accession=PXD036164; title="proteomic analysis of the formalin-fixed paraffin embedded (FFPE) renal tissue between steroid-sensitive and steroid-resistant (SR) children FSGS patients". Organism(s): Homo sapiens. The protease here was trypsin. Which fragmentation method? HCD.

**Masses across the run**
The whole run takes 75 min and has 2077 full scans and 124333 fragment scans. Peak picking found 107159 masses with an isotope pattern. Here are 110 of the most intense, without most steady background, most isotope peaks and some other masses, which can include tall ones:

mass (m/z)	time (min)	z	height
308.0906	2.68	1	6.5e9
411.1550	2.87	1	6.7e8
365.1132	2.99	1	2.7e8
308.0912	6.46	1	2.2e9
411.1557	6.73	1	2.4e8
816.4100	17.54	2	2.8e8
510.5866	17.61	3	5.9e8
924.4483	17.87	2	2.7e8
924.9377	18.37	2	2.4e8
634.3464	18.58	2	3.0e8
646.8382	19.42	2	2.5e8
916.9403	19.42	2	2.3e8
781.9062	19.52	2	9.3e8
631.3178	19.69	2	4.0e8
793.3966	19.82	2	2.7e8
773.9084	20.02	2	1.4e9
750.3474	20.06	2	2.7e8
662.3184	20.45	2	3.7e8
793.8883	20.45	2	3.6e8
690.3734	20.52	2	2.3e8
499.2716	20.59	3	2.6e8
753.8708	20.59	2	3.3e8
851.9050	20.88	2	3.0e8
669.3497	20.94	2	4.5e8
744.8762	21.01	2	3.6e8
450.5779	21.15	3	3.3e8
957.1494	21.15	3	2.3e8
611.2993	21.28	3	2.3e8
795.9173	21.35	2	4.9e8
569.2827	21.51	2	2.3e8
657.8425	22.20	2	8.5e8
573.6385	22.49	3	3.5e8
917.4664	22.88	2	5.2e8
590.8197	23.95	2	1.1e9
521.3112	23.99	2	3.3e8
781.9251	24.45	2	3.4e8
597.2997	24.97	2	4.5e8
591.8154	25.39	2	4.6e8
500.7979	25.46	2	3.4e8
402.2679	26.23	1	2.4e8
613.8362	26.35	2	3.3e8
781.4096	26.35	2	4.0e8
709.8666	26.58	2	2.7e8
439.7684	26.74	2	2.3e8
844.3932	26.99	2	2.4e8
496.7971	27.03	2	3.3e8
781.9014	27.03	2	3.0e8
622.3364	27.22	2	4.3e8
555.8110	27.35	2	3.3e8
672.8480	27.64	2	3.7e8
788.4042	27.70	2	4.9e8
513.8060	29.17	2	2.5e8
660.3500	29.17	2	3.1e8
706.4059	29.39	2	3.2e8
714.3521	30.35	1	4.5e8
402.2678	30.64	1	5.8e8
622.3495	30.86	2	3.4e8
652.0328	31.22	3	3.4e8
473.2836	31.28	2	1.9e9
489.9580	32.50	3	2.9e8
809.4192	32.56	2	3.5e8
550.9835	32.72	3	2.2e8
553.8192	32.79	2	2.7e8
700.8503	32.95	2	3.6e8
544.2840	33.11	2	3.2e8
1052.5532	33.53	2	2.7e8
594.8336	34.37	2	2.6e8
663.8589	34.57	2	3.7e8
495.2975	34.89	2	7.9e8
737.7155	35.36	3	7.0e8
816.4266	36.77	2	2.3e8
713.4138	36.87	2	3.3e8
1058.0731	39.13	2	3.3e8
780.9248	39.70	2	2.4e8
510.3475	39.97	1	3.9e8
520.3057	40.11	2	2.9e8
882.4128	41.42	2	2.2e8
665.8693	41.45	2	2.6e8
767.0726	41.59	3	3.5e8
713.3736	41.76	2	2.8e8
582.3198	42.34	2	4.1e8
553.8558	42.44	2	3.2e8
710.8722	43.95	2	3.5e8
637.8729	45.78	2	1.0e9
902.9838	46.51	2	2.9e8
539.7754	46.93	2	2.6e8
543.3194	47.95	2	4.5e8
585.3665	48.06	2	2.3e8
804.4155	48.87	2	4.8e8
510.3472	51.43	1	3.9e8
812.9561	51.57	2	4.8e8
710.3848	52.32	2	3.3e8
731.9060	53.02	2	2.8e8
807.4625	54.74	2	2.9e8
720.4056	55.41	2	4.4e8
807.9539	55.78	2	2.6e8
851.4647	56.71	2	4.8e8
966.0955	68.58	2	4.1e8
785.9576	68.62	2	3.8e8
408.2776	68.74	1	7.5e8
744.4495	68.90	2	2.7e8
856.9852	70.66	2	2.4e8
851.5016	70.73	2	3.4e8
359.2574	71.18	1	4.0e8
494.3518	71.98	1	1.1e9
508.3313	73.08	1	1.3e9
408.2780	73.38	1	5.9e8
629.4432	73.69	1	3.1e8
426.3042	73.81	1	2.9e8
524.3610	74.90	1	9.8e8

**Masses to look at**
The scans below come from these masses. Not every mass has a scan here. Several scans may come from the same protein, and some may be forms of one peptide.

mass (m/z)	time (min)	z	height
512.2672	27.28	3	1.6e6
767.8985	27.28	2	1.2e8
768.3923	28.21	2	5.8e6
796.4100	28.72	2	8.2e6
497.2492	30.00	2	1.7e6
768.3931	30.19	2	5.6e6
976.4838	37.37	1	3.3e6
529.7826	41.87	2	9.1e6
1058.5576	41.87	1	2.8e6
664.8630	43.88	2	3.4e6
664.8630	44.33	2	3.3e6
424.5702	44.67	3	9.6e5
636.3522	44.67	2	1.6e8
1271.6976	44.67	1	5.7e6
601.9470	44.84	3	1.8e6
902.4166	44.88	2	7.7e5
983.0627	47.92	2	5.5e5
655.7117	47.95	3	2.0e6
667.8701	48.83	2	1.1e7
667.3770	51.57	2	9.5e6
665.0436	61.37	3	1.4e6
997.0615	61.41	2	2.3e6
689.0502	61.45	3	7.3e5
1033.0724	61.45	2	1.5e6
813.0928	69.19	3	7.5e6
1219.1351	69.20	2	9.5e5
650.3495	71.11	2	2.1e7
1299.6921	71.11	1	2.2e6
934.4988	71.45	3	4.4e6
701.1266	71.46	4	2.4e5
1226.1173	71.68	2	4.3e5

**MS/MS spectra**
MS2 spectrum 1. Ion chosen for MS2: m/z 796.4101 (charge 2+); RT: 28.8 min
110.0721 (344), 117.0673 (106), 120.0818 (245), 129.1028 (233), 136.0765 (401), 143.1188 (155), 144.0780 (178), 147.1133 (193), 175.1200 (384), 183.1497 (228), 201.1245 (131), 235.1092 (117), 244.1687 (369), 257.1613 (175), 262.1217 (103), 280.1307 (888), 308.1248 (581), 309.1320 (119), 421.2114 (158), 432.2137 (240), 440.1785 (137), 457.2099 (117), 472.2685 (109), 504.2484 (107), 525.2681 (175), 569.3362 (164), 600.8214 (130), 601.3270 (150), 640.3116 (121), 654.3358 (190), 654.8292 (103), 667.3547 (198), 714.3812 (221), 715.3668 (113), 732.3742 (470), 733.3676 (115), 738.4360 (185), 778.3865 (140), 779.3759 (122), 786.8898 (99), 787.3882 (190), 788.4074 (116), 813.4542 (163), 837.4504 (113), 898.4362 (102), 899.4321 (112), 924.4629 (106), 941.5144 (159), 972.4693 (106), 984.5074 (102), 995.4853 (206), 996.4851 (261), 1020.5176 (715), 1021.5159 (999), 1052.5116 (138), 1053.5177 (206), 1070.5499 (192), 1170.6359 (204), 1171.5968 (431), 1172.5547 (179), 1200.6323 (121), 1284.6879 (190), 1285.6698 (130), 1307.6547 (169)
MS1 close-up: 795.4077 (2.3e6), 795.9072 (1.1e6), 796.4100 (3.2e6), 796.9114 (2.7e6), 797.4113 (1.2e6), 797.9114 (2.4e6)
Candidate sequences:
#1 [Carbamidomethyl]-SYLTEQVNQDLPK (confidence 0.50)
Protein: Phosphoenolpyruvate carboxykinase [GTP], mitochondrial (PCK2, Q16822), if the peptide is right
What each peak is: {"a1": 117.0673, "y1-H2O": 129.1028, "imm(Y)": 136.0765, "y1": 147.1133, "y2": 244.1687, "a2": 280.1307, "b2": 308.1248, "b3": 421.2114, "y4": 472.2685, "b4-H2O": 504.2484, "y6": 714.3812, "y12-H2O++": 715.3668, "precursor-H2O++": 787.3882, "y7": 813.4542, "y8": 941.5144, "y9-NH3": 1053.5177, "y9": 1070.5499, "y10": 1171.5968, "y11": 1284.6879}

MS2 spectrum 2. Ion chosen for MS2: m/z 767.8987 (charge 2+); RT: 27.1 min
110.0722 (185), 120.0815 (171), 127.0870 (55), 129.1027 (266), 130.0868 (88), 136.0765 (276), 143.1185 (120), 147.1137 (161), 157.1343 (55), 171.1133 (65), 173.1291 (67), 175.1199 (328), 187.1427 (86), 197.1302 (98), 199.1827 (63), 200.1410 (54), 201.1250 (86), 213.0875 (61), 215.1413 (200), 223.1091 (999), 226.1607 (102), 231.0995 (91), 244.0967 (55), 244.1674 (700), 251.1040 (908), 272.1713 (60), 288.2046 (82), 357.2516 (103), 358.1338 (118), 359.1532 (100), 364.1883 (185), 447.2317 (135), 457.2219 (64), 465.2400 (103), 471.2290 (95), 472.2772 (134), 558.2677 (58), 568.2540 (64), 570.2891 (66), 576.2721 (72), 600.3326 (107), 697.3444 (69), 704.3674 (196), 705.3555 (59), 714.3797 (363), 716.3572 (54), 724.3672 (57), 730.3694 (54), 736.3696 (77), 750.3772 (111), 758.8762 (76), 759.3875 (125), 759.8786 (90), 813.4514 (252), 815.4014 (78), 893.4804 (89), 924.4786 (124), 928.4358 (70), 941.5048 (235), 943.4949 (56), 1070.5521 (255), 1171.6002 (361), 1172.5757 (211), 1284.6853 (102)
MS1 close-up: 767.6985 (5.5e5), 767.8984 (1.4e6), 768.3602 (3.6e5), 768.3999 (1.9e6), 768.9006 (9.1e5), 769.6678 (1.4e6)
Candidate sequences:
#1 SYLTEQVNQDLPK (confidence 0.99)
Protein: Phosphoenolpyruvate carboxykinase [GTP], mitochondrial (PCK2, Q16822)
What each peak is: {"y1-H2O": 129.1027, "y1-NH3": 130.0868, "imm(Y)": 136.0765, "y1": 147.1137, "internal-LT-H2O": 197.1302, "internal-TE-H2O": 213.0875, "internal-LT": 215.1413, "a2": 223.1091, "internal-TE": 231.0995, "y2": 244.1674, "b2": 251.1040, "y3": 357.2516, "b3": 364.1883, "b4-H2O": 447.2317, "b4": 465.2400, "y4": 472.2772, "b5-H2O": 576.2721, "y5": 600.3326, "y6": 714.3797, "precursor-NH3++": 759.3875, "y7": 813.4514, "y8-NH3": 924.4786, "y8": 941.5048, "y9": 1070.5521, "y10": 1171.6002, "y11": 1284.6853}

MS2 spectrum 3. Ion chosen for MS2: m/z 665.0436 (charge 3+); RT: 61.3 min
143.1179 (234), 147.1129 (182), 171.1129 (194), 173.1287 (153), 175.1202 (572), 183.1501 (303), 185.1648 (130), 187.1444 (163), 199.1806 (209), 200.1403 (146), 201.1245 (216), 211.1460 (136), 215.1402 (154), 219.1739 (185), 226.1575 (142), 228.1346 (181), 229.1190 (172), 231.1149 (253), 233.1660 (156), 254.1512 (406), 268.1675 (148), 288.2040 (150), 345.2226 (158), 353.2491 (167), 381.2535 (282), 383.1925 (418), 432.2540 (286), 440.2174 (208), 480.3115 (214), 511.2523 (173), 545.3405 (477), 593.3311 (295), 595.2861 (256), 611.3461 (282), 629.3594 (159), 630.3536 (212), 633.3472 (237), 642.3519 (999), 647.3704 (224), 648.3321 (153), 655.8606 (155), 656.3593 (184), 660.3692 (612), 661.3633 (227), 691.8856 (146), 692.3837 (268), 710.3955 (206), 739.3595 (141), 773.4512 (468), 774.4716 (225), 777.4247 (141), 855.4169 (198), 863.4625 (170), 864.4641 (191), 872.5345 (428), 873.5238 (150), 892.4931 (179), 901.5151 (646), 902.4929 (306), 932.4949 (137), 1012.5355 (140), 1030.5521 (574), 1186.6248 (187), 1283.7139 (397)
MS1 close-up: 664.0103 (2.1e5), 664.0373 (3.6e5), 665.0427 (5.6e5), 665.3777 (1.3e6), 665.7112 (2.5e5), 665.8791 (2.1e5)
Candidate sequences:
#1 ETPIGLVPK[Formyl]EGALDLSGLR (confidence 0.90)
Protein: Phosphoenolpyruvate carboxykinase [GTP], mitochondrial (PCK2, Q16822)
What each peak is: {"internal-IG-CO": 143.1179, "internal-IG": 171.1129, "internal-LS-CO": 173.1287, "y1": 175.1202, "internal-PI-CO": 183.1501, "internal-LS": 201.1245, "internal-PI": 211.1460, "internal-LD": 229.1190, "internal-PK[Formyl]": 254.1512, "internal-PIG": 268.1675, "y2": 288.2040, "y3": 345.2226, "internal-PK[Formyl]E": 383.1925, "y4": 432.2540, "internal-PK[Formyl]EG": 440.2174, "internal-PK[Formyl]EGA": 511.2523, "y5": 545.3405, "b6-H2O": 593.3311, "b6": 611.3461, "y12-H2O++": 633.3472, "y12++": 642.3519, "y6": 660.3692, "y13++": 691.8856, "b7": 710.3955, "y7": 773.4512, "y9": 901.5151, "y10-H2O": 1012.5355, "y10": 1030.5521, "y11": 1186.6248, "y12": 1283.7139}

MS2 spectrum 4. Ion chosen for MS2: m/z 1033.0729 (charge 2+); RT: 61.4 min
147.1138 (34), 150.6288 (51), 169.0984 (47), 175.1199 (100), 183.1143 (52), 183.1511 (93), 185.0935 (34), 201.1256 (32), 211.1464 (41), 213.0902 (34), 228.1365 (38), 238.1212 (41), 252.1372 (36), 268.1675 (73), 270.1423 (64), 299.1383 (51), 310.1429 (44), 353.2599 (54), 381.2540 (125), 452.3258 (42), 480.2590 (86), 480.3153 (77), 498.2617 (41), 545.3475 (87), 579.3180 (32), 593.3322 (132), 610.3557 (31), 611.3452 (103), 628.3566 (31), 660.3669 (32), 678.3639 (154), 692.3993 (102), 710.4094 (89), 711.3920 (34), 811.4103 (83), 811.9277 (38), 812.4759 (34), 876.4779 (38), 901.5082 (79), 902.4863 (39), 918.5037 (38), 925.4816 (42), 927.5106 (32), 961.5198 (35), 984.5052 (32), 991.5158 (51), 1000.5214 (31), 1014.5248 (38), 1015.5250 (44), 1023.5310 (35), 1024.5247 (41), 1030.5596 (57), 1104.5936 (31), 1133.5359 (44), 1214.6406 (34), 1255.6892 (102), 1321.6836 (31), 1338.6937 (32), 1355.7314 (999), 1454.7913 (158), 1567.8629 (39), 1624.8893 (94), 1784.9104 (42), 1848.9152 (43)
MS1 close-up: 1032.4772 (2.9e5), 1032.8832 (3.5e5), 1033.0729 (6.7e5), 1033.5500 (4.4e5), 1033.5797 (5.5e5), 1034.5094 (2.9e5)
Compared with scan 3, this peptide measures about 72.02 Da heavier. Recurring here: that scan's b6, b7, y1, y5, y6, y9 and y10. Moved by the same mass, divided by the ion's charge: that scan's y12 to 1355.7314, y12++ to 678.3639.
Candidate sequences:
#1 ETPIGLVPK[Succinyl]EGALDLSGLR (confidence 0.90)
Protein: Phosphoenolpyruvate carboxykinase [GTP], mitochondrial (PCK2, Q16822)
What each peak is: {"y1": 175.1199, "internal-LS-H2O": 183.1143, "internal-PI-CO": 183.1511, "internal-LS": 201.1256, "internal-PI": 211.1464, "b2-H2O": 213.0902, "internal-PIG": 268.1675, "b3-H2O": 310.1429, "internal-PIGL": 381.2540, "b5": 498.2617, "y5": 545.3475, "b6-H2O": 593.3322, "b6": 611.3452, "y6": 660.3669, "y12++": 678.3639, "b7-H2O": 692.3993, "b7": 710.4094, "y9": 901.5082, "y10": 1030.5596, "y12-NH3": 1338.6937, "y12": 1355.7314, "y13": 1454.7913, "y14": 1567.8629, "y15": 1624.8893}

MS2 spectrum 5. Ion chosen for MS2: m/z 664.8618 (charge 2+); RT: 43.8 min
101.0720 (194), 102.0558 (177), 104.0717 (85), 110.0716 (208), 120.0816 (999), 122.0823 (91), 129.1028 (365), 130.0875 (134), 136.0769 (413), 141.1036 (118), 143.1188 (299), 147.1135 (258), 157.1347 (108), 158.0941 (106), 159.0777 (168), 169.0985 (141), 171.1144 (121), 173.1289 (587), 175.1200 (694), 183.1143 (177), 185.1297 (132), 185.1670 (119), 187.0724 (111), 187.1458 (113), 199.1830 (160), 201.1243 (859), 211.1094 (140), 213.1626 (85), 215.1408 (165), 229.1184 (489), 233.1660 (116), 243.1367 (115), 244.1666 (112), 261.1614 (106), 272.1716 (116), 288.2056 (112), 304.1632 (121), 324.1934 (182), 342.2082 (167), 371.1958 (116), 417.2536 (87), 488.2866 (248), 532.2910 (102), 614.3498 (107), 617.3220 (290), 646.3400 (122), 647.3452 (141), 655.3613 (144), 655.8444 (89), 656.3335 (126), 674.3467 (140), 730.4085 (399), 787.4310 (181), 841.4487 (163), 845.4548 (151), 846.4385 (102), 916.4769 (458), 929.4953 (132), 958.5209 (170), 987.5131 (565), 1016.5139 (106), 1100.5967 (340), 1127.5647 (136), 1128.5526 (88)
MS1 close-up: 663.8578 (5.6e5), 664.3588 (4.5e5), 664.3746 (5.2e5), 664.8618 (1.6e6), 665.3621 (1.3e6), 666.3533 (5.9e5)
Candidate sequences:
#1 EVLAELE[Carbamidomethyl]ALER (confidence 0.50)
#2 EVLAE[Carbamidomethyl]LEALER (confidence 0.25)
Too few site-determining ions to place the modification firmly.
Protein: Phosphoenolpyruvate carboxykinase [GTP], mitochondrial (PCK2, Q16822), if the peptide is right
What each peak is for the first candidate: {"a1": 102.0558, "y1-NH3": 158.0941, "y1": 175.1200, "a2": 201.1243, "b2-H2O": 211.1094, "b2": 229.1184, "y2": 304.1632, "b3-H2O": 324.1934, "b3": 342.2082, "internal-LE[Carbamidomethyl]A": 371.1958, "y3": 417.2536, "y4": 488.2866, "b6": 655.3613, "precursor-H2O++": 655.8444, "precursor-NH3++": 656.3335, "y5": 674.3467, "y6": 787.4310, "y7": 916.4769, "y8": 987.5131, "y9": 1100.5967}

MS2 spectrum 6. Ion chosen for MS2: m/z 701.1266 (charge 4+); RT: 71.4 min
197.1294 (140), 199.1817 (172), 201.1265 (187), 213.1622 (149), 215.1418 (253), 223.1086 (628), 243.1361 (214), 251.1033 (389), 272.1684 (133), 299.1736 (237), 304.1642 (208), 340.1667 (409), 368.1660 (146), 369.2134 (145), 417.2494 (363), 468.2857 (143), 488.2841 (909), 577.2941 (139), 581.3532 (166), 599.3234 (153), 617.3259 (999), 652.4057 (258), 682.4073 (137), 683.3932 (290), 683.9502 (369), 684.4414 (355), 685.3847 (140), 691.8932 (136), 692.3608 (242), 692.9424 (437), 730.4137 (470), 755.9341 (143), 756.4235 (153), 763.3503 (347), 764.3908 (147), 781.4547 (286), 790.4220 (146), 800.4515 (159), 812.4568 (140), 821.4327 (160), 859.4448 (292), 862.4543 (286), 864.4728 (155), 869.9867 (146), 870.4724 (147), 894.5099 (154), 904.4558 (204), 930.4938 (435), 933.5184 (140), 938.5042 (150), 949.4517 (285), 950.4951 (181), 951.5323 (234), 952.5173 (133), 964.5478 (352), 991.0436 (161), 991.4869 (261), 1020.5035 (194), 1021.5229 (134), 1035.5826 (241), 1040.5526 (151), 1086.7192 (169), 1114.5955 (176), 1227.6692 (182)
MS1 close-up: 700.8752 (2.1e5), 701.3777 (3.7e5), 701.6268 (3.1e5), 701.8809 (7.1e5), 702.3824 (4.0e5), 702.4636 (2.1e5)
Candidate sequences:
#1 SYLTEQVNQDLPK[Methyl]EVLAELEALER (confidence 0.65)
#2 SYLTEQVNQDLPKE[Methyl]VLAELEALER (confidence 0.20)
Too few site-determining ions to place the modification firmly.
Protein: Phosphoenolpyruvate carboxykinase [GTP], mitochondrial (PCK2, Q16822)
What each peak is for the first candidate: {"a2": 223.1086, "b2": 251.1033, "y2": 304.1642, "internal-PK[Methyl]E": 369.2134, "y3": 417.2494, "internal-DLPK[Methyl]": 468.2857, "y4": 488.2841, "y5-H2O": 599.3234, "y5": 617.3259, "internal-PK[Methyl]EVLA": 652.4057, "y6": 730.4137, "y13++": 755.9341, "y14++": 812.4568, "y7": 859.4448, "y15++": 869.9867, "y8": 930.4938, "y17++": 991.0436, "y18++": 1040.5526}

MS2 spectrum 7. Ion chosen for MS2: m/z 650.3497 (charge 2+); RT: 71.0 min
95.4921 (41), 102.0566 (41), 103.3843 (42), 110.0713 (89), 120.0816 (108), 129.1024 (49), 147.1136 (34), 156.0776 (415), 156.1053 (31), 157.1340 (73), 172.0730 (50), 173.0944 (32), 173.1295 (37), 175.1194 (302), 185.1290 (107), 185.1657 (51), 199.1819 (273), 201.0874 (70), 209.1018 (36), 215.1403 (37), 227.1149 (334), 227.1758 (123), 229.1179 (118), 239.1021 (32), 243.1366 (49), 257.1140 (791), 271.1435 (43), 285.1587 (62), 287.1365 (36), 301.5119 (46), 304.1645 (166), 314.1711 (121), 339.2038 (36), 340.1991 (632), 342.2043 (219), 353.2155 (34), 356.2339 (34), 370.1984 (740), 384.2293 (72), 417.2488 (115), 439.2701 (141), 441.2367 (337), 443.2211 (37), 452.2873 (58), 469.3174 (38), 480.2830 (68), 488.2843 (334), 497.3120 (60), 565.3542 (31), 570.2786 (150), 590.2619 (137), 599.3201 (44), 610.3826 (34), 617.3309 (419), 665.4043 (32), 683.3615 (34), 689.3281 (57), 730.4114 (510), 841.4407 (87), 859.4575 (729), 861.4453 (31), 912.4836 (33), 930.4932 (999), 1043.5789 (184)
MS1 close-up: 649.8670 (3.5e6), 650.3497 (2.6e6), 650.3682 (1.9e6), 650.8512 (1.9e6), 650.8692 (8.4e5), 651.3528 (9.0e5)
Candidate sequences:
#1 [Formyl]-EVLAELEALER (confidence 0.90)
Protein: Phosphoenolpyruvate carboxykinase [GTP], mitochondrial (PCK2, Q16822)
What each peak is: {"imm(E)": 102.0566, "internal-LA-CO": 157.1340, "internal-AE-CO": 173.0944, "y1": 175.1194, "internal-LA": 185.1290, "internal-AE": 201.0874, "internal-EL-CO": 215.1403, "a2": 229.1179, "b2-H2O": 239.1021, "internal-EL": 243.1366, "b2": 257.1140, "y2-NH3": 287.1365, "y2": 304.1645, "internal-LAE": 314.1711, "a3": 342.2043, "b3": 370.1984, "y3": 417.2488, "b4": 441.2367, "y4": 488.2843, "b5": 570.2786, "y5-H2O": 599.3201, "y5": 617.3309, "b6": 683.3615, "y6": 730.4114, "y7-H2O": 841.4407, "y7": 859.4575, "y8-H2O": 912.4836, "y8": 930.4932, "y9": 1043.5789}

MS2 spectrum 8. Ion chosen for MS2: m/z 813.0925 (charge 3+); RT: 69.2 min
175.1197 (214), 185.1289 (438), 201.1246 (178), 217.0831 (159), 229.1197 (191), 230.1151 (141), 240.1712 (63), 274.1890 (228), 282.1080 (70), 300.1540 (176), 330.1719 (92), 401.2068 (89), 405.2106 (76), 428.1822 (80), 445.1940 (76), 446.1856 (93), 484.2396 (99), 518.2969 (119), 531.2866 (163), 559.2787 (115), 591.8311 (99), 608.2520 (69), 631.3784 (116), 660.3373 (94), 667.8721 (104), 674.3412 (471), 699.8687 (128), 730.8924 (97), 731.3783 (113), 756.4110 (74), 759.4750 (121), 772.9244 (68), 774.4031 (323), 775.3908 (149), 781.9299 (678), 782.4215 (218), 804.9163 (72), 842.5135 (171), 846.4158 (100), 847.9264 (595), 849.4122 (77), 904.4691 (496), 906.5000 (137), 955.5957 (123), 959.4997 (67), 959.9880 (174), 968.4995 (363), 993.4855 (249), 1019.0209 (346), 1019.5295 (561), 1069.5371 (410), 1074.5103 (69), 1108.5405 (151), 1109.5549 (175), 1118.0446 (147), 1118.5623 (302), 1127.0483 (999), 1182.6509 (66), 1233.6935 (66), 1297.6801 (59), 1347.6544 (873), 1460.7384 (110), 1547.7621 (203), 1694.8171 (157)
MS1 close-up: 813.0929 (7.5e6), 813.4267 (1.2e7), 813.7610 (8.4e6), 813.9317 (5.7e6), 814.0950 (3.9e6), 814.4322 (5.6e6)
Candidate sequences:
#1 AIDTTQLFSLPK[Methyl]DFWEQEVR (confidence 0.70)
#2 AIDTTQLFSLPKD[Methyl]FWEQEVR (confidence 0.15)
Too few site-determining ions to place the modification firmly.
Protein: Phosphoenolpyruvate carboxykinase [GTP], mitochondrial (PCK2, Q16822)
What each peak is for the first candidate: {"y1": 175.1197, "b2": 185.1289, "internal-SL": 201.1246, "internal-DT": 217.0831, "internal-ID": 229.1197, "internal-TQ": 230.1151, "internal-PK[Methyl]": 240.1712, "y2": 274.1890, "b3": 300.1540, "b4": 401.2068, "internal-K[Methyl]DF": 405.2106, "internal-DTTQ": 446.1856, "b5-H2O": 484.2396, "y4": 531.2866, "y5": 660.3373, "y10++": 674.3412, "y11++": 730.8924, "y12++": 774.4031, "y6": 846.4158, "y13++": 847.9264, "y14++": 904.4691, "b9-H2O": 959.4997, "y15-NH3++": 959.9880, "y15++": 968.4995, "y7": 993.4855, "y16++": 1019.0209, "y16++ isotope": 1019.5295, "y17++": 1069.5371, "y18-H2O++": 1118.0446, "y18-NH3++": 1118.5623, "y18++": 1127.0483, "y10": 1347.6544, "y11": 1460.7384, "y12": 1547.7621}

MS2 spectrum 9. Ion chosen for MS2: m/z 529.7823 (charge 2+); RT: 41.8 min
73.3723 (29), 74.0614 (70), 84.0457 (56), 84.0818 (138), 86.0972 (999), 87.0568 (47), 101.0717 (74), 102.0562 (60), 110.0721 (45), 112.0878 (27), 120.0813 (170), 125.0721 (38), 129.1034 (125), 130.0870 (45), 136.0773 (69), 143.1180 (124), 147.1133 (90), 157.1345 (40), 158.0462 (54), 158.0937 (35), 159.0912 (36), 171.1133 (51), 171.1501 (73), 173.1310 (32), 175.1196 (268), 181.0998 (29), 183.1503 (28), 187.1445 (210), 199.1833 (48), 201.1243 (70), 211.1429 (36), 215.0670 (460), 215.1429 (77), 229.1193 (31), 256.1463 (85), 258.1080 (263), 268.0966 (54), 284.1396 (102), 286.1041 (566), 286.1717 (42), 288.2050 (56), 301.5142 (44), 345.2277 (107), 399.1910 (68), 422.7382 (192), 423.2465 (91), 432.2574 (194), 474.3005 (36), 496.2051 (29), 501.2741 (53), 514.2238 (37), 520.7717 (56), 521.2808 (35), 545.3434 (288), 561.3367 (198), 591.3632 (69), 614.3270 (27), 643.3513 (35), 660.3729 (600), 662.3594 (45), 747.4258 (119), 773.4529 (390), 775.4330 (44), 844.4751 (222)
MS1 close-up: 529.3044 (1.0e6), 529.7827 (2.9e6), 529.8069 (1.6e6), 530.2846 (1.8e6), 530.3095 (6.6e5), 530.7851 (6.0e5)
Against scan 3, the neutral mass is about 934.56 Da lighter. Recurring here: scan 3's y1, y2, y3, y4, y5, y6 and y7.
Candidate sequences:
#1 [Formyl]-EGALDLSGLR (confidence 0.90)
Protein: Phosphoenolpyruvate carboxykinase [GTP], mitochondrial (PCK2, Q16822)
What each peak is: {"imm(E-H2O)": 84.0457, "imm(L/I)": 86.0972, "imm(E)": 102.0562, "imm(R-NH3)": 112.0878, "internal-GL-CO": 143.1180, "b1": 158.0462, "y1-NH3": 158.0937, "internal-GL": 171.1133, "internal-LS-CO": 173.1310, "y1": 175.1196, "internal-LS": 201.1243, "b2": 215.0670, "internal-LD": 229.1193, "a3": 258.1080, "b3-H2O": 268.0966, "b3": 286.1041, "y2": 288.2050, "y3": 345.2277, "b4": 399.1910, "y4": 432.2574, "b5-H2O": 496.2051, "b5": 514.2238, "precursor-H2O++": 520.7717, "y5": 545.3434, "y6-NH3": 643.3513, "y6": 660.3729, "y7": 773.4529}

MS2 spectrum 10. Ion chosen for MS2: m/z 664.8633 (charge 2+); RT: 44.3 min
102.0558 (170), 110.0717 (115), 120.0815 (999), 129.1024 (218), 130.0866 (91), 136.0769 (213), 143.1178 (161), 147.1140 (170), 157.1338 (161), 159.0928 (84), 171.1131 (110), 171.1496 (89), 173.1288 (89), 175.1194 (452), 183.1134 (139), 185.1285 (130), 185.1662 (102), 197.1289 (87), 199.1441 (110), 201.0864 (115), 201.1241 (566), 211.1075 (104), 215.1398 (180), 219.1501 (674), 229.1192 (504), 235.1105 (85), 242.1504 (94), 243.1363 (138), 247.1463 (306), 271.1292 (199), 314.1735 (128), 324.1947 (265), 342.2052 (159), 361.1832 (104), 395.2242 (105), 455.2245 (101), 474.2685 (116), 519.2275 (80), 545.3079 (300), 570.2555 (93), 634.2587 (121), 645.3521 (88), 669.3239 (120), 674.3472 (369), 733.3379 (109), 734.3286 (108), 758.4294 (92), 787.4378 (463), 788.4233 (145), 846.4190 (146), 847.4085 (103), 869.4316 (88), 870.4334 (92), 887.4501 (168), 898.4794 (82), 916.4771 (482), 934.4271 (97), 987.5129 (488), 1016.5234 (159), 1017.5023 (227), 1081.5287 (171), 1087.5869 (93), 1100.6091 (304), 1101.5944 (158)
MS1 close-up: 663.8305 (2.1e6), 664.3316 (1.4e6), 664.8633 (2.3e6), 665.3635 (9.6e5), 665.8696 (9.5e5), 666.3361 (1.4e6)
Candidate sequences:
#1 EVLAELEALE[Carbamidomethyl]R (confidence 0.90)
Protein: Phosphoenolpyruvate carboxykinase [GTP], mitochondrial (PCK2, Q16822)
What each peak is: {"a1": 102.0558, "internal-LA-CO": 157.1338, "y1": 175.1194, "internal-LA": 185.1285, "internal-AE": 201.0864, "a2": 201.1241, "b2-H2O": 211.1075, "internal-EL-CO": 215.1398, "b2": 229.1192, "internal-EL": 243.1363, "internal-LAE": 314.1735, "b3-H2O": 324.1947, "b3": 342.2052, "y2": 361.1832, "b4-H2O": 395.2242, "y3": 474.2685, "y4": 545.3079, "y5": 674.3472, "y6": 787.4378, "y7-H2O": 898.4794, "y7": 916.4771, "y8": 987.5129, "y9": 1100.6091}

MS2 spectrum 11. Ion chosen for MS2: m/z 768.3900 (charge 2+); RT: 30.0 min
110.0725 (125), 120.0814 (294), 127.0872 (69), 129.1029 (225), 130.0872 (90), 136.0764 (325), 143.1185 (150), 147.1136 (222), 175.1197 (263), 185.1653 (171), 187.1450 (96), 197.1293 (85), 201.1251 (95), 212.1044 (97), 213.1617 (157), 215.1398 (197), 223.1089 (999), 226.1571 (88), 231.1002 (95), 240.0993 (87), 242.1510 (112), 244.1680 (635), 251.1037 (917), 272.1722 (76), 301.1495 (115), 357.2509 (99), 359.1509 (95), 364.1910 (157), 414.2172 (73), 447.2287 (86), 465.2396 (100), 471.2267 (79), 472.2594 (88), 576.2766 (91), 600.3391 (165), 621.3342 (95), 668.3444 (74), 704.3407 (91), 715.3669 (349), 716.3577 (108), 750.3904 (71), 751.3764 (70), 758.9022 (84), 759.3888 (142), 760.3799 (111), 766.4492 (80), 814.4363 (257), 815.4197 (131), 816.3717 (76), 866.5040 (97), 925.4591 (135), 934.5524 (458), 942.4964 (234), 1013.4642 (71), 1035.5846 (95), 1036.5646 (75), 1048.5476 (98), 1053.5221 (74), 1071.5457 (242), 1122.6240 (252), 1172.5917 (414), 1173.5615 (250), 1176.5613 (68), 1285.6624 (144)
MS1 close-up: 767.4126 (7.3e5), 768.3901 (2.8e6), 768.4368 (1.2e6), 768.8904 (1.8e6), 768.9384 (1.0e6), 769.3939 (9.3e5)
Compared with scan 2, this peptide measures about 0.98 Da heavier. Shared peaks include that scan's b2, b3, b4, y1, y2, y3 and y5. Shifted by that mass: that scan's y6 to 715.3669, y7 to 814.4363, y8 to 942.4964, y9 to 1071.5457, y10 to 1172.5917.
Candidate sequences:
#1 SYLTEQVN[Deamidated]QDLPK (confidence 0.95)
Protein: Phosphoenolpyruvate carboxykinase [GTP], mitochondrial (PCK2, Q16822)
What each peak is: {"y1-H2O": 129.1029, "y1-NH3": 130.0872, "imm(Y)": 136.0764, "y1": 147.1136, "internal-LT-CO": 187.1450, "internal-LT-H2O": 197.1293, "internal-LT": 215.1398, "a2": 223.1089, "y2-H2O": 226.1571, "internal-TE": 231.1002, "y2": 244.1680, "b2": 251.1037, "y3": 357.2509, "b3": 364.1910, "b4-H2O": 447.2287, "b4": 465.2396, "internal-QVN[Deamidated]Q": 471.2267, "b5-H2O": 576.2766, "y5": 600.3391, "b6-H2O": 704.3407, "y6": 715.3669, "y12-NH3++": 716.3577, "precursor-H2O++": 759.3888, "y7": 814.4363, "y8-NH3": 925.4591, "y8": 942.4964, "y9-H2O": 1053.5221, "y9": 1071.5457, "y10": 1172.5917, "y11": 1285.6624}

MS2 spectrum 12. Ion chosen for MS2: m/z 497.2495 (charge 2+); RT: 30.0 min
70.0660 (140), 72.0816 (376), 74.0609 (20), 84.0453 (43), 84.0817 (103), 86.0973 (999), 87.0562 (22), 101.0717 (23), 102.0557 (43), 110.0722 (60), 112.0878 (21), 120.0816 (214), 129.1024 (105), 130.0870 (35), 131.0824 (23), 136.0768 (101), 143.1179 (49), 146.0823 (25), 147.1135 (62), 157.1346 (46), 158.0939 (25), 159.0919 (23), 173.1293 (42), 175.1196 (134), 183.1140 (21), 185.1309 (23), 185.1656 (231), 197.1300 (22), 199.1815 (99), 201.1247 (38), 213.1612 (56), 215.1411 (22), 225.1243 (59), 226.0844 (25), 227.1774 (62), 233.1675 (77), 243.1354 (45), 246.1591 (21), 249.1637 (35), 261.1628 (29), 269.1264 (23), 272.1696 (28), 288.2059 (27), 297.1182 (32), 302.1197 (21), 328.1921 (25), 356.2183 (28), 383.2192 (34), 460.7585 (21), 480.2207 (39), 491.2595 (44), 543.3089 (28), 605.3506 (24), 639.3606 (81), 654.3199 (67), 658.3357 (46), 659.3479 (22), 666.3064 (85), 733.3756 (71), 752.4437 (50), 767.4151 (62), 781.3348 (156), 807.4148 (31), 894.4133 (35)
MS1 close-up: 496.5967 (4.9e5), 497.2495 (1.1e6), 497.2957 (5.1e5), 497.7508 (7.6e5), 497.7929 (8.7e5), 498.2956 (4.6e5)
Candidate sequences:
#1 VLDW[Dioxidation]IC[Carbamidomethyl]R (confidence 0.55)
Protein: Phosphoenolpyruvate carboxykinase [GTP], mitochondrial (PCK2, Q16822), if the peptide is right
What each peak is: {"imm(V)": 72.0816, "imm(L/I)": 86.0973, "imm(R-NH3)": 112.0878, "y1-NH3": 158.0939, "imm(W)": 159.0919, "y1": 175.1196, "a2": 185.1656, "b2": 213.1612, "b3": 328.1921, "b5": 659.3479, "y4": 666.3064, "y5": 781.3348, "y6": 894.4133}

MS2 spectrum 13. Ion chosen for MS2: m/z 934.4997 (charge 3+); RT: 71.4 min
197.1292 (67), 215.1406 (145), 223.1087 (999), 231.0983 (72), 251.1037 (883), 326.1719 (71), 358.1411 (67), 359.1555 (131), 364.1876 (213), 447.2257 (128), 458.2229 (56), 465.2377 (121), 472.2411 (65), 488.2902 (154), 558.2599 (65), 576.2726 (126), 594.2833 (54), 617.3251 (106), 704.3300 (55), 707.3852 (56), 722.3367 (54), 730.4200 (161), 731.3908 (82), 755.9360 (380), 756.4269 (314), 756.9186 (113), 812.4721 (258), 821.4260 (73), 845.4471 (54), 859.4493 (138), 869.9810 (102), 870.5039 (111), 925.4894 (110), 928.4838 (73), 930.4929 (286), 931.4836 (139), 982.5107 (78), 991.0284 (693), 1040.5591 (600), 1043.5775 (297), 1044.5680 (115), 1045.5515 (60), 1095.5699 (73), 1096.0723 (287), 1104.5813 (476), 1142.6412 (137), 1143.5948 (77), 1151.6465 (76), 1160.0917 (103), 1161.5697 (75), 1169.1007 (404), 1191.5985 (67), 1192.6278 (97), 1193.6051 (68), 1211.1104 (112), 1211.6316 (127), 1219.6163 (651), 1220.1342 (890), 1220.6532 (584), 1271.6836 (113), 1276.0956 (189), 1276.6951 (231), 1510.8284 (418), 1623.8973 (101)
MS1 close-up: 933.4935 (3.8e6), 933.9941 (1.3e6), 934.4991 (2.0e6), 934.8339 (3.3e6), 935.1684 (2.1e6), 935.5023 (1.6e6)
Against scan 2, the neutral mass is about 1266.69 Da heavier. The peaks in common include that scan's b2, b3 and b4.
Candidate sequences:
#1 SYLTEQVNQDLPK[Methyl]EVLAELEALER (confidence 0.85)
Protein: Phosphoenolpyruvate carboxykinase [GTP], mitochondrial (PCK2, Q16822)
What each peak is: {"internal-LT-H2O": 197.1292, "internal-LT": 215.1406, "a2": 223.1087, "internal-TE": 231.0983, "b2": 251.1037, "internal-DLP": 326.1719, "internal-TEQ": 359.1555, "b3": 364.1876, "b4-H2O": 447.2257, "internal-TEQV": 458.2229, "b4": 465.2377, "internal-LTEQ": 472.2411, "y4": 488.2902, "b5-H2O": 576.2726, "b5": 594.2833, "y5": 617.3251, "b6-H2O": 704.3300, "b6": 722.3367, "y6": 730.4200, "y13++": 755.9360, "y14++": 812.4721, "b14-H2O++": 821.4260, "y7": 859.4493, "y15++": 869.9810, "y16-NH3++": 925.4894, "precursor-H2O+++": 928.4838, "y8": 930.4929, "y17-NH3++": 982.5107, "y17++": 991.0284, "y18++": 1040.5591, "y9": 1043.5775, "y19-NH3++": 1096.0723, "y19++": 1104.5813, "y10": 1142.6412, "y20-H2O++": 1160.0917, "y20++": 1169.1007, "y21-NH3++": 1211.1104, "y11": 1271.6836, "y13": 1510.8284}

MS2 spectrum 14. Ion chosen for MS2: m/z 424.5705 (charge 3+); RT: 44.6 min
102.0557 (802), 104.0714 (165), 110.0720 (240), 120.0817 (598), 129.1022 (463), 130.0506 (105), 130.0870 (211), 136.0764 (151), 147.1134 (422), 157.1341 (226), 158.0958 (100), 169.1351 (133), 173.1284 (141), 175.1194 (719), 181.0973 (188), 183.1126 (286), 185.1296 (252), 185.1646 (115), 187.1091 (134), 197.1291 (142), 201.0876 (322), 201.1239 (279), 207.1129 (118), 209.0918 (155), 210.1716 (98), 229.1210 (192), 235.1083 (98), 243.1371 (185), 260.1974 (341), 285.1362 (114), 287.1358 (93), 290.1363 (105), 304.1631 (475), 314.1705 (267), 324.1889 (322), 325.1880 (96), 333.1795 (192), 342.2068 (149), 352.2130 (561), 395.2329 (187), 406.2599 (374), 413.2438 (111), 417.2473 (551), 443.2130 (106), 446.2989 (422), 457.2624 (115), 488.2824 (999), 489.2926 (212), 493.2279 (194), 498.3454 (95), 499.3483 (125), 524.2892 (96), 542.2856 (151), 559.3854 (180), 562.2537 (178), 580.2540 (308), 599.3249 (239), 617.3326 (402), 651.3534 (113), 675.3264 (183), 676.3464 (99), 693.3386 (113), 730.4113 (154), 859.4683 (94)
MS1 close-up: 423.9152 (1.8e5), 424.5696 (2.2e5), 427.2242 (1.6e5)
Against scan 10, this peptide measures about 57.02 Da lighter. Recurring here: scan 10's b2, b3 and y1. Moved by the same mass: scan 10's y2 to 304.1631, y3 to 417.2473, y4 to 488.2824, y5 to 617.3326, y6 to 730.4113.
Candidate sequences:
#1 EVLAELEALER (confidence 0.99)
Protein: Phosphoenolpyruvate carboxykinase [GTP], mitochondrial (PCK2, Q16822)
What each peak is: {"a1": 102.0557, "y1-NH3": 158.0958, "y1": 175.1194, "a2": 201.1239, "b2": 229.1210, "y2-NH3": 287.1358, "y2": 304.1631, "internal-LAE": 314.1705, "b3-H2O": 324.1889, "b3": 342.2068, "b4-H2O": 395.2329, "b4": 413.2438, "y3": 417.2473, "internal-AELE": 443.2130, "y4": 488.2824, "b5": 542.2856, "y5-H2O": 599.3249, "y5": 617.3326, "y6": 730.4113, "y7": 859.4683}

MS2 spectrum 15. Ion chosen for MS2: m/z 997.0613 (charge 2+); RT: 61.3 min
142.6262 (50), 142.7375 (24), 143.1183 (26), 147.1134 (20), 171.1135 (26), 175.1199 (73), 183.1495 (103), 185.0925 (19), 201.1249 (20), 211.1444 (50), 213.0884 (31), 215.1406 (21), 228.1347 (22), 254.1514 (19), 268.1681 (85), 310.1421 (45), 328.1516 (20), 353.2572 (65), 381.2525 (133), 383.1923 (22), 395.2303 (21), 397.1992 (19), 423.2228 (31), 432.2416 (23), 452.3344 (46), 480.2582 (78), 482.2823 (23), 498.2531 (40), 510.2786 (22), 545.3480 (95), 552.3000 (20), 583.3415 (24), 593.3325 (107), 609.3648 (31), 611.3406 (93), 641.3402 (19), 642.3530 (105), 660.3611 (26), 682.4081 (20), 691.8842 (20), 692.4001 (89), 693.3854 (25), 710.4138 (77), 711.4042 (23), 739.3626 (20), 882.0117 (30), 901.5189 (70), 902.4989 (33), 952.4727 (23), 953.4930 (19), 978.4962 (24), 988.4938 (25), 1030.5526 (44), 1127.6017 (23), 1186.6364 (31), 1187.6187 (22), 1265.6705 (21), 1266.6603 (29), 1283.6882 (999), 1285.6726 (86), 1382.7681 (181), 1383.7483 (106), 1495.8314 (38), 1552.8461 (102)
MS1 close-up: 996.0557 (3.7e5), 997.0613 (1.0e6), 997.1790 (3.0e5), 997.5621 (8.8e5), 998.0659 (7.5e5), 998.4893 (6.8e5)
Same neutral mass as scan 3, at another charge and at about the same time. Shared peaks include scan 3's y5, y6, y9, y10, y11, y12, y12++ and y13++.
Candidate sequences:
#1 ETPIGLVPK[Formyl]EGALDLSGLR (confidence 0.90)
Protein: Phosphoenolpyruvate carboxykinase [GTP], mitochondrial (PCK2, Q16822)
What each peak is: {"internal-IG-CO": 143.1183, "internal-IG": 171.1135, "y1": 175.1199, "internal-PI-CO": 183.1495, "internal-LS": 201.1249, "internal-PI": 211.1444, "b2-H2O": 213.0884, "internal-PK[Formyl]": 254.1514, "internal-PIG": 268.1681, "b3-H2O": 310.1421, "b3": 328.1516, "internal-PIGL": 381.2525, "internal-PK[Formyl]E": 383.1923, "b4-H2O": 423.2228, "b9++": 482.2823, "b5": 498.2531, "y5": 545.3480, "b6-H2O": 593.3325, "b6": 611.3406, "y12++": 642.3530, "y6": 660.3611, "y13++": 691.8842, "b7-H2O": 692.4001, "b7": 710.4138, "y17++": 882.0117, "y9": 901.5189, "y10": 1030.5526, "y11": 1186.6364, "y12-H2O": 1265.6705, "y12-NH3": 1266.6603, "y12": 1283.6882, "y13": 1382.7681, "y14": 1495.8314, "y15": 1552.8461}

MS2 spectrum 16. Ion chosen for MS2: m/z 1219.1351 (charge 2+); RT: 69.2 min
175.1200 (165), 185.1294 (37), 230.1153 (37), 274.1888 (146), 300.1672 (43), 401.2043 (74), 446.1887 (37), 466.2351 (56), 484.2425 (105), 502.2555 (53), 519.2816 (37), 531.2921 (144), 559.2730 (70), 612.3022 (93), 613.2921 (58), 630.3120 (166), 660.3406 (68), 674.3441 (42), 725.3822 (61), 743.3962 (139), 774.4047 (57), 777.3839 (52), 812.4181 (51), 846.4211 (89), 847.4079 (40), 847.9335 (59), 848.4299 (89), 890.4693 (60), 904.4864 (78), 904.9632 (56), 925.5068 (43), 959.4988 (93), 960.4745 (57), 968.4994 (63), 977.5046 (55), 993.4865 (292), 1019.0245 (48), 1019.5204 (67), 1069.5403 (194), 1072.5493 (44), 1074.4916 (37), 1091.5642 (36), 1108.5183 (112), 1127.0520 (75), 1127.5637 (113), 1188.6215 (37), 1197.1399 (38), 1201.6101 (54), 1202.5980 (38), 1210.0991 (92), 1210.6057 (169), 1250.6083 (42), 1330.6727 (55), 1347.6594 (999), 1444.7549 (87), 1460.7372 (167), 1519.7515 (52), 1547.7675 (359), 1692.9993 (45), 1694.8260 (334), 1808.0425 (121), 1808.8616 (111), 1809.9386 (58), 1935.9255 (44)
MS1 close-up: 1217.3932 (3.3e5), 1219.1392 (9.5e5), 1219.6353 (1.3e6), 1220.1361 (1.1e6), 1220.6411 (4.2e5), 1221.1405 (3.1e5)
Candidate sequences:
#1 AIDTTQLFSLPK[Methyl]DFWEQEVR (confidence 0.85)
Protein: Phosphoenolpyruvate carboxykinase [GTP], mitochondrial (PCK2, Q16822)
What each peak is: {"y1": 175.1200, "b2": 185.1294, "internal-TQ": 230.1153, "y2": 274.1888, "b4": 401.2043, "internal-DTTQ": 446.1887, "b5-H2O": 484.2425, "b5": 502.2555, "y4": 531.2921, "b6-H2O": 612.3022, "b6-NH3": 613.2921, "b6": 630.3120, "y5": 660.3406, "y10++": 674.3441, "b7-H2O": 725.3822, "b7": 743.3962, "y12++": 774.4047, "y6": 846.4211, "y13++": 847.9335, "y13++ isotope": 848.4299, "b8": 890.4693, "y14++": 904.4864, "b9-H2O": 959.4988, "b9-NH3": 960.4745, "y15++": 968.4994, "b9": 977.5046, "y7": 993.4865, "y16++": 1019.0245, "y16++ isotope": 1019.5204, "y17++": 1069.5403, "b10-H2O": 1072.5493, "y8": 1108.5183, "y18++": 1127.0520, "precursor-H2O++": 1210.0991, "precursor-NH3++": 1210.6057, "y9": 1250.6083, "y10": 1347.6594, "b13": 1444.7549, "y11": 1460.7372, "y12": 1547.7675, "y13": 1694.8260}

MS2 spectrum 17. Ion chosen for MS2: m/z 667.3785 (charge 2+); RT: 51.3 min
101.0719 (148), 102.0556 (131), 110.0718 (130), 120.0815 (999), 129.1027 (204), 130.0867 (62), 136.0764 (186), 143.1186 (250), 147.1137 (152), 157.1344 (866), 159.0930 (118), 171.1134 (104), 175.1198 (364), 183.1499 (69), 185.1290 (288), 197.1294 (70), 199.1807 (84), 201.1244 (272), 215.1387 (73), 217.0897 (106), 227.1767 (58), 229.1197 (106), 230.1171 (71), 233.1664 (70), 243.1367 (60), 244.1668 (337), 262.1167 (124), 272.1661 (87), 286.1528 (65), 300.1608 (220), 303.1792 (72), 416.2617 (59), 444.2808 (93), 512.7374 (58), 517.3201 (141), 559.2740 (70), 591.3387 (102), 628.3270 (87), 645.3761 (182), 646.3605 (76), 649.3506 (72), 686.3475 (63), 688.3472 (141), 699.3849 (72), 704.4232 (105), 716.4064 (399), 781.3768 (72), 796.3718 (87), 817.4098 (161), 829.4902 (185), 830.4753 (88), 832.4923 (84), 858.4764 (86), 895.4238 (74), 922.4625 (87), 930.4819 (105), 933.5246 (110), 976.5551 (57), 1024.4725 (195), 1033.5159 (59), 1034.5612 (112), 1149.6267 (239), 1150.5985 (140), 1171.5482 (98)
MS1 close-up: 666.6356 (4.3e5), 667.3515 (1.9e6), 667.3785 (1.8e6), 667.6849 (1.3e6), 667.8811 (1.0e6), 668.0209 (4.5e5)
Candidate sequences:
#1 AIDTTQLFSLPK (confidence 0.99)
Protein: Phosphoenolpyruvate carboxykinase [GTP], mitochondrial (PCK2, Q16822)
What each peak is: {"imm(Q)": 101.0719, "imm(F)": 120.0815, "y1-H2O": 129.1027, "y1-NH3": 130.0867, "y1": 147.1137, "a2": 157.1344, "b2": 185.1290, "y2": 244.1668, "b3": 300.1608, "y4": 444.2808, "y5": 591.3387, "y6": 704.4232, "y7": 832.4923, "y8": 933.5246, "y10": 1149.6267}

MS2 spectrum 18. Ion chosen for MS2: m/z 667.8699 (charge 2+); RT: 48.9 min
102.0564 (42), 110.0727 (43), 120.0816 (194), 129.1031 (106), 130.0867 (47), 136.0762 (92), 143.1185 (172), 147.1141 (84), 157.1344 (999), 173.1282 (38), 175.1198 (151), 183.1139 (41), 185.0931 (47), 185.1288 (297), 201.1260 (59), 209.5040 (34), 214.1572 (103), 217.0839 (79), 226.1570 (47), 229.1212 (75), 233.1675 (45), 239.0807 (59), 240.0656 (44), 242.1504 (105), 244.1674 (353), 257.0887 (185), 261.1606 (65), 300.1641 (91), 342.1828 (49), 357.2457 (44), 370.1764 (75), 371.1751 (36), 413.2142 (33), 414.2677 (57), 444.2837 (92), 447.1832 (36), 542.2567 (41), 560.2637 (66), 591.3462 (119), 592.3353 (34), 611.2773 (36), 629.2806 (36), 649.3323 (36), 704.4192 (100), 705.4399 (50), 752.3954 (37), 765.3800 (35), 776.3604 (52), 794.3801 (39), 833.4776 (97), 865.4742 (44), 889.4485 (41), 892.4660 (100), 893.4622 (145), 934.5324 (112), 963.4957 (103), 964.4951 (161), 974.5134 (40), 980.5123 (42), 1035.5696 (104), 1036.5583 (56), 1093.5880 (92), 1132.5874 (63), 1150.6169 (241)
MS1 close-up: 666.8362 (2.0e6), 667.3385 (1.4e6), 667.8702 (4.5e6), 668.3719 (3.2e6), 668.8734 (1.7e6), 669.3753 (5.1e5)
Relative to scan 17, the neutral mass is about 0.98 Da heavier. The peaks in common include that scan's b2, y1, y2, y4 and y5. Moved by the same mass: scan 17's y7 to 833.4776, y10 to 1150.6169.
Candidate sequences:
#1 AIDTTQ[Deamidated]LFSLPK (confidence 0.95)
Protein: Phosphoenolpyruvate carboxykinase [GTP], mitochondrial (PCK2, Q16822)
What each peak is: {"imm(F)": 120.0816, "y1-H2O": 129.1031, "y1-NH3": 130.0867, "y1": 147.1141, "a2": 157.1344, "internal-SL-CO": 173.1282, "internal-SL-H2O": 183.1139, "b2": 185.1288, "internal-SL": 201.1260, "internal-DT": 217.0839, "y2-H2O": 226.1570, "internal-ID": 229.1212, "internal-LF-CO": 233.1675, "y2": 244.1674, "internal-LF": 261.1606, "y3": 357.2457, "y4": 444.2837, "y5": 591.3462, "y7": 833.4776, "y8": 934.5324, "y9": 1035.5696, "y10-H2O": 1132.5874, "y10": 1150.6169}

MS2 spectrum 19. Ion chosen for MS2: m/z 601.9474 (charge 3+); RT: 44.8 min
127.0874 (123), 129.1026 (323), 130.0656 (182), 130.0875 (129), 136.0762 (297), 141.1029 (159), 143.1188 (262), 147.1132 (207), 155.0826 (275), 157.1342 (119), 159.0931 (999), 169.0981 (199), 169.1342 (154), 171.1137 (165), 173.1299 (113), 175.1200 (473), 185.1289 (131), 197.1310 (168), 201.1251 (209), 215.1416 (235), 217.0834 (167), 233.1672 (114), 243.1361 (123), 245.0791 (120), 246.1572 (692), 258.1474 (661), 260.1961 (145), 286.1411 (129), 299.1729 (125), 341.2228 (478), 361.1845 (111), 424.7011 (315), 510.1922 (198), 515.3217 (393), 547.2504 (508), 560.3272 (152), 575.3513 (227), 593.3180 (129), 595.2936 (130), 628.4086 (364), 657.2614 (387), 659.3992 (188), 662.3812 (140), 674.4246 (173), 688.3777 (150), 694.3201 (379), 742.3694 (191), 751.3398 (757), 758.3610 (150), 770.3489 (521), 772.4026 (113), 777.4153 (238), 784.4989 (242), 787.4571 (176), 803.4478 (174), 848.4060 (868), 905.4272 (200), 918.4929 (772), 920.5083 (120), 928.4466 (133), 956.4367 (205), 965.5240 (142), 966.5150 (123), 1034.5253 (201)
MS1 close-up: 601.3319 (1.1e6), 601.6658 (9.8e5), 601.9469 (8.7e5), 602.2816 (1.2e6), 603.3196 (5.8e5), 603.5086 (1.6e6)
Candidate sequences:
#1 DEAGHFLWPGFGEN[Deamidated]AR (confidence 0.99)
Protein: Phosphoenolpyruvate carboxykinase [GTP], mitochondrial (PCK2, Q16822)
What each peak is: {"imm(W)": 159.0931, "y1": 175.1200, "a2": 217.0834, "b2": 245.0791, "y2": 246.1572, "y3": 361.1845, "y8++": 424.7011, "b5": 510.1922, "y5": 547.2504, "b6": 657.2614, "y6": 694.3201, "y7": 751.3398, "b7": 770.3489, "y8": 848.4060, "b8": 956.4367}

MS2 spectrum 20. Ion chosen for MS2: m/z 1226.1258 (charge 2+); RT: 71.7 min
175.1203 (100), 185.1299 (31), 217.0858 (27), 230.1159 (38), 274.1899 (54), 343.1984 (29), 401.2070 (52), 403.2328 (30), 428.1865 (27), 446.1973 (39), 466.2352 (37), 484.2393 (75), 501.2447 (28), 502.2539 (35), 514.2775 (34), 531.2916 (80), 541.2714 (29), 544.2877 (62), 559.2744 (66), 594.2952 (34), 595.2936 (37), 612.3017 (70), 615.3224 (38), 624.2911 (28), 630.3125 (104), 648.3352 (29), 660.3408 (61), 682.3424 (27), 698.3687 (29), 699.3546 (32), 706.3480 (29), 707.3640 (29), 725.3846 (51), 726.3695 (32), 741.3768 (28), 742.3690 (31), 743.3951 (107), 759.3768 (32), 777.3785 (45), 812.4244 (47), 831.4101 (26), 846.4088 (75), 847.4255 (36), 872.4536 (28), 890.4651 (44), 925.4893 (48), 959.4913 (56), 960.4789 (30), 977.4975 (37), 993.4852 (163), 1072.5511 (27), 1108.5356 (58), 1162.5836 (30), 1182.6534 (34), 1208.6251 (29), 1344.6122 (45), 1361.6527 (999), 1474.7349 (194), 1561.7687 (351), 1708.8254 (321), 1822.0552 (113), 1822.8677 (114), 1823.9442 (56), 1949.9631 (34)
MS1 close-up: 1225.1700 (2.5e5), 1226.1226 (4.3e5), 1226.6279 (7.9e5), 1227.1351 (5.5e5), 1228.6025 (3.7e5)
Against scan 16, the neutral mass is about 13.98 Da heavier. Recurring here: scan 16's b8, b9, y1, y2, y4, y5, y6 and y7. Shifted by that mass: that scan's y10 to 1361.6527, y11 to 1474.7349, y12 to 1561.7687, y13 to 1708.8254.
Candidate sequences:
#1 AIDTTQLFSLPK[Formyl]DFWEQEVR (confidence 0.90)
Protein: Phosphoenolpyruvate carboxykinase [GTP], mitochondrial (PCK2, Q16822)
What each peak is: {"y1": 175.1203, "b2": 185.1299, "internal-TQ": 230.1159, "y2": 274.1899, "internal-TQL": 343.1984, "b4": 401.2070, "y3": 403.2328, "b5-H2O": 484.2393, "b5": 502.2539, "y4": 531.2916, "b6-H2O": 612.3017, "b6": 630.3125, "y5": 660.3408, "b7-H2O": 725.3846, "b7-NH3": 726.3695, "b7": 743.3951, "y6": 846.4088, "b8-H2O": 872.4536, "b8": 890.4651, "b9-H2O": 959.4913, "b9-NH3": 960.4789, "b9": 977.4975, "y7": 993.4852, "y10-NH3": 1344.6122, "y10": 1361.6527, "y11": 1474.7349, "y12": 1561.7687, "y13": 1708.8254, "y15": 1949.9631}

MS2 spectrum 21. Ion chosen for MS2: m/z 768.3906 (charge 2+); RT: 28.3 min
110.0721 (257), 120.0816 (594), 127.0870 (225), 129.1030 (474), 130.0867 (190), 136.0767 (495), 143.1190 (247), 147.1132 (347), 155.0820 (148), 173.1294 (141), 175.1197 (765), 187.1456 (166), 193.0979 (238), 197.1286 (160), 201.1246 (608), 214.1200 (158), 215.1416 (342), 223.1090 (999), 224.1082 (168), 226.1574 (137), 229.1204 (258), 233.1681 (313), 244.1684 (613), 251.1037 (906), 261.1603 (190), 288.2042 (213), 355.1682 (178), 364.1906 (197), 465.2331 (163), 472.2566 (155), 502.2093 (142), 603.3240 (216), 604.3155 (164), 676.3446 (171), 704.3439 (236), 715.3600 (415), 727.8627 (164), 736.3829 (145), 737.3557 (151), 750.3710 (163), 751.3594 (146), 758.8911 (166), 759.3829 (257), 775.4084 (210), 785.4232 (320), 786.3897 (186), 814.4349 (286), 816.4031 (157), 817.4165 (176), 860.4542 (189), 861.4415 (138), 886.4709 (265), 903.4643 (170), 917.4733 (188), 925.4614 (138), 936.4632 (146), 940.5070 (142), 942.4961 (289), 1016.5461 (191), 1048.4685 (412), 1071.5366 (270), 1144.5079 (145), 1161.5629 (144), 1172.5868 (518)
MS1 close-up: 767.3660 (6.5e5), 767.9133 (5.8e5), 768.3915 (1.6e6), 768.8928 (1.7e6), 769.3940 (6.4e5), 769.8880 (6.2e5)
Candidate sequences:
#1 SYLTEQVNQ[Deamidated]DLPK (confidence 0.50)
#2 SYLTEQVN[Deamidated]QDLPK (confidence 0.45)
Too few site-determining ions to place the modification firmly.
Protein: Phosphoenolpyruvate carboxykinase [GTP], mitochondrial (PCK2, Q16822)
What each peak is for the first candidate: {"y1-H2O": 129.1030, "y1-NH3": 130.0867, "imm(Y)": 136.0767, "y1": 147.1132, "a2": 223.1090, "y2-H2O": 226.1574, "y2": 244.1684, "b2": 251.1037, "b3": 364.1906, "b4": 465.2331, "y6": 715.3600, "precursor-H2O++": 759.3829, "y7": 814.4349, "y8-NH3": 925.4614, "y8": 942.4961, "y9": 1071.5366, "y10": 1172.5868}

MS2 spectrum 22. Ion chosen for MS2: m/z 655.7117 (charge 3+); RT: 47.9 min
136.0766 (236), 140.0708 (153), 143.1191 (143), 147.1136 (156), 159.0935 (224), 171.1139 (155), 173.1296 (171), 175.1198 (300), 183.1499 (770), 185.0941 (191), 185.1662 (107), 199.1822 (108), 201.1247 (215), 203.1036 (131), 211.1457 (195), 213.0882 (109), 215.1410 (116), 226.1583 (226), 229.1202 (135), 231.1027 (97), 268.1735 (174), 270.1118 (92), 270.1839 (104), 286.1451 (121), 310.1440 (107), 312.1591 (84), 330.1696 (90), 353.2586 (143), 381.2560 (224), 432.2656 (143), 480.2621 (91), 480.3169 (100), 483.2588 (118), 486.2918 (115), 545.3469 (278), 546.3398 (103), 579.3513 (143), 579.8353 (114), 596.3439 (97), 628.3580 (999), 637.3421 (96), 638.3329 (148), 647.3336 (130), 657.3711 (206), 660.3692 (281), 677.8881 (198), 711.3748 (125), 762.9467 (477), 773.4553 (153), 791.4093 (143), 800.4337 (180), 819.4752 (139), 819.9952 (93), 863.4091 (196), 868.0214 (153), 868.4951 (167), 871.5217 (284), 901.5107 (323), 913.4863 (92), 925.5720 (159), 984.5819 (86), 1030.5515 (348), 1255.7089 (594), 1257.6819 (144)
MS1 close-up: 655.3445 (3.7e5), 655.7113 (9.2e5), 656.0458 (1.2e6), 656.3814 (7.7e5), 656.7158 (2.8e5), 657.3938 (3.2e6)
Relative to scan 15, this peptide measures about 27.99 Da lighter. Shared peaks include scan 15's y1, y5, y6, y9 and y10. Shifted by that mass, divided by the ion's charge: that scan's y12 to 1255.7089, y12++ to 628.3580, y13++ to 677.8881, y17++ to 868.0214.
Candidate sequences:
#1 ETPIGLVPKEGALDLSGLR (confidence 0.99)
Protein: Phosphoenolpyruvate carboxykinase [GTP], mitochondrial (PCK2, Q16822)
What each peak is: {"y1": 175.1198, "a2": 203.1036, "b2-H2O": 213.0882, "b2": 231.1027, "internal-GLV": 270.1839, "b3-H2O": 310.1440, "y4": 432.2656, "internal-PIGLV": 480.3169, "internal-PKEGA": 483.2588, "y5": 545.3469, "y11++": 579.8353, "internal-PKEGAL": 596.3439, "y12++": 628.3580, "y6": 660.3692, "y13++": 677.8881, "y15++": 762.9467, "y7": 773.4553, "y16++": 819.4752, "y17++": 868.0214, "y9": 901.5107, "y10": 1030.5515, "y12": 1255.7089}

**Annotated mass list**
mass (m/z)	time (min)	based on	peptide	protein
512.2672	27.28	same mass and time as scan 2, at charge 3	SYLTEQVNQDLPK	PCK2
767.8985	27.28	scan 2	SYLTEQVNQDLPK	PCK2
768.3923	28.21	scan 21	SYLTEQVNQ[Deamidated]DLPK (site uncertain)	PCK2
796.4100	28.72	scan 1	[Carbamidomethyl]-SYLTEQVNQDLPK (only a guess)	PCK2, if the peptide is right
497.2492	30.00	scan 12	VLDW[Dioxidation]IC[Carbamidomethyl]R (uncertain)	PCK2, if the peptide is right
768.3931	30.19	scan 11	SYLTEQVN[Deamidated]QDLPK	PCK2
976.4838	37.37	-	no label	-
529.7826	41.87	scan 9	[Formyl]-EGALDLSGLR	PCK2
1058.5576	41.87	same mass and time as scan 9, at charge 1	[Formyl]-EGALDLSGLR	PCK2
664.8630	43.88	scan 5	EVLAELE[Carbamidomethyl]ALER (uncertain)	PCK2, if the peptide is right
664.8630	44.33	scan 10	EVLAELEALE[Carbamidomethyl]R	PCK2
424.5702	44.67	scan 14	EVLAELEALER	PCK2
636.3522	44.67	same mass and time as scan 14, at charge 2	EVLAELEALER	PCK2
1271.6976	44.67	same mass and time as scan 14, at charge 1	EVLAELEALER	PCK2
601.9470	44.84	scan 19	DEAGHFLWPGFGEN[Deamidated]AR	PCK2
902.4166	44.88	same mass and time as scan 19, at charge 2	DEAGHFLWPGFGEN[Deamidated]AR	PCK2
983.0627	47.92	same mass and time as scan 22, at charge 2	ETPIGLVPKEGALDLSGLR	PCK2
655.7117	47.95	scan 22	ETPIGLVPKEGALDLSGLR	PCK2
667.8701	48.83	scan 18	AIDTTQ[Deamidated]LFSLPK	PCK2
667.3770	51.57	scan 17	AIDTTQLFSLPK	PCK2
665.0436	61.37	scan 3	ETPIGLVPK[Formyl]EGALDLSGLR	PCK2
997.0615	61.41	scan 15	ETPIGLVPK[Formyl]EGALDLSGLR	PCK2
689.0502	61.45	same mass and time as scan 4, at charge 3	ETPIGLVPK[Succinyl]EGALDLSGLR	PCK2
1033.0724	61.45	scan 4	ETPIGLVPK[Succinyl]EGALDLSGLR	PCK2
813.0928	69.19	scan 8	AIDTTQLFSLPK[Methyl]DFWEQEVR (site uncertain)	PCK2
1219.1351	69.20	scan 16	AIDTTQLFSLPK[Methyl]DFWEQEVR	PCK2
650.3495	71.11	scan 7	[Formyl]-EVLAELEALER	PCK2
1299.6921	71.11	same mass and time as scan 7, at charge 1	[Formyl]-EVLAELEALER	PCK2
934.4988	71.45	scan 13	SYLTEQVNQDLPK[Methyl]EVLAELEALER	PCK2
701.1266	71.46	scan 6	SYLTEQVNQDLPK[Methyl]EVLAELEALER (site uncertain)	PCK2
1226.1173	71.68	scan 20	AIDTTQLFSLPK[Formyl]DFWEQEVR	PCK2

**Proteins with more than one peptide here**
- Scans 2, 3, 4, 6, 7, 8, 9, 10, 11, 13, 14, 15, 16, 17, 18, 19, 20, 21 and 22: 8 peptides of Phosphoenolpyruvate carboxykinase [GTP], mitochondrial (PCK2, Q16822). These scans cover residues 538-553, 570-608 and 612-635 of its 640 residues. Scans 1, 5 and 12 may belong here too.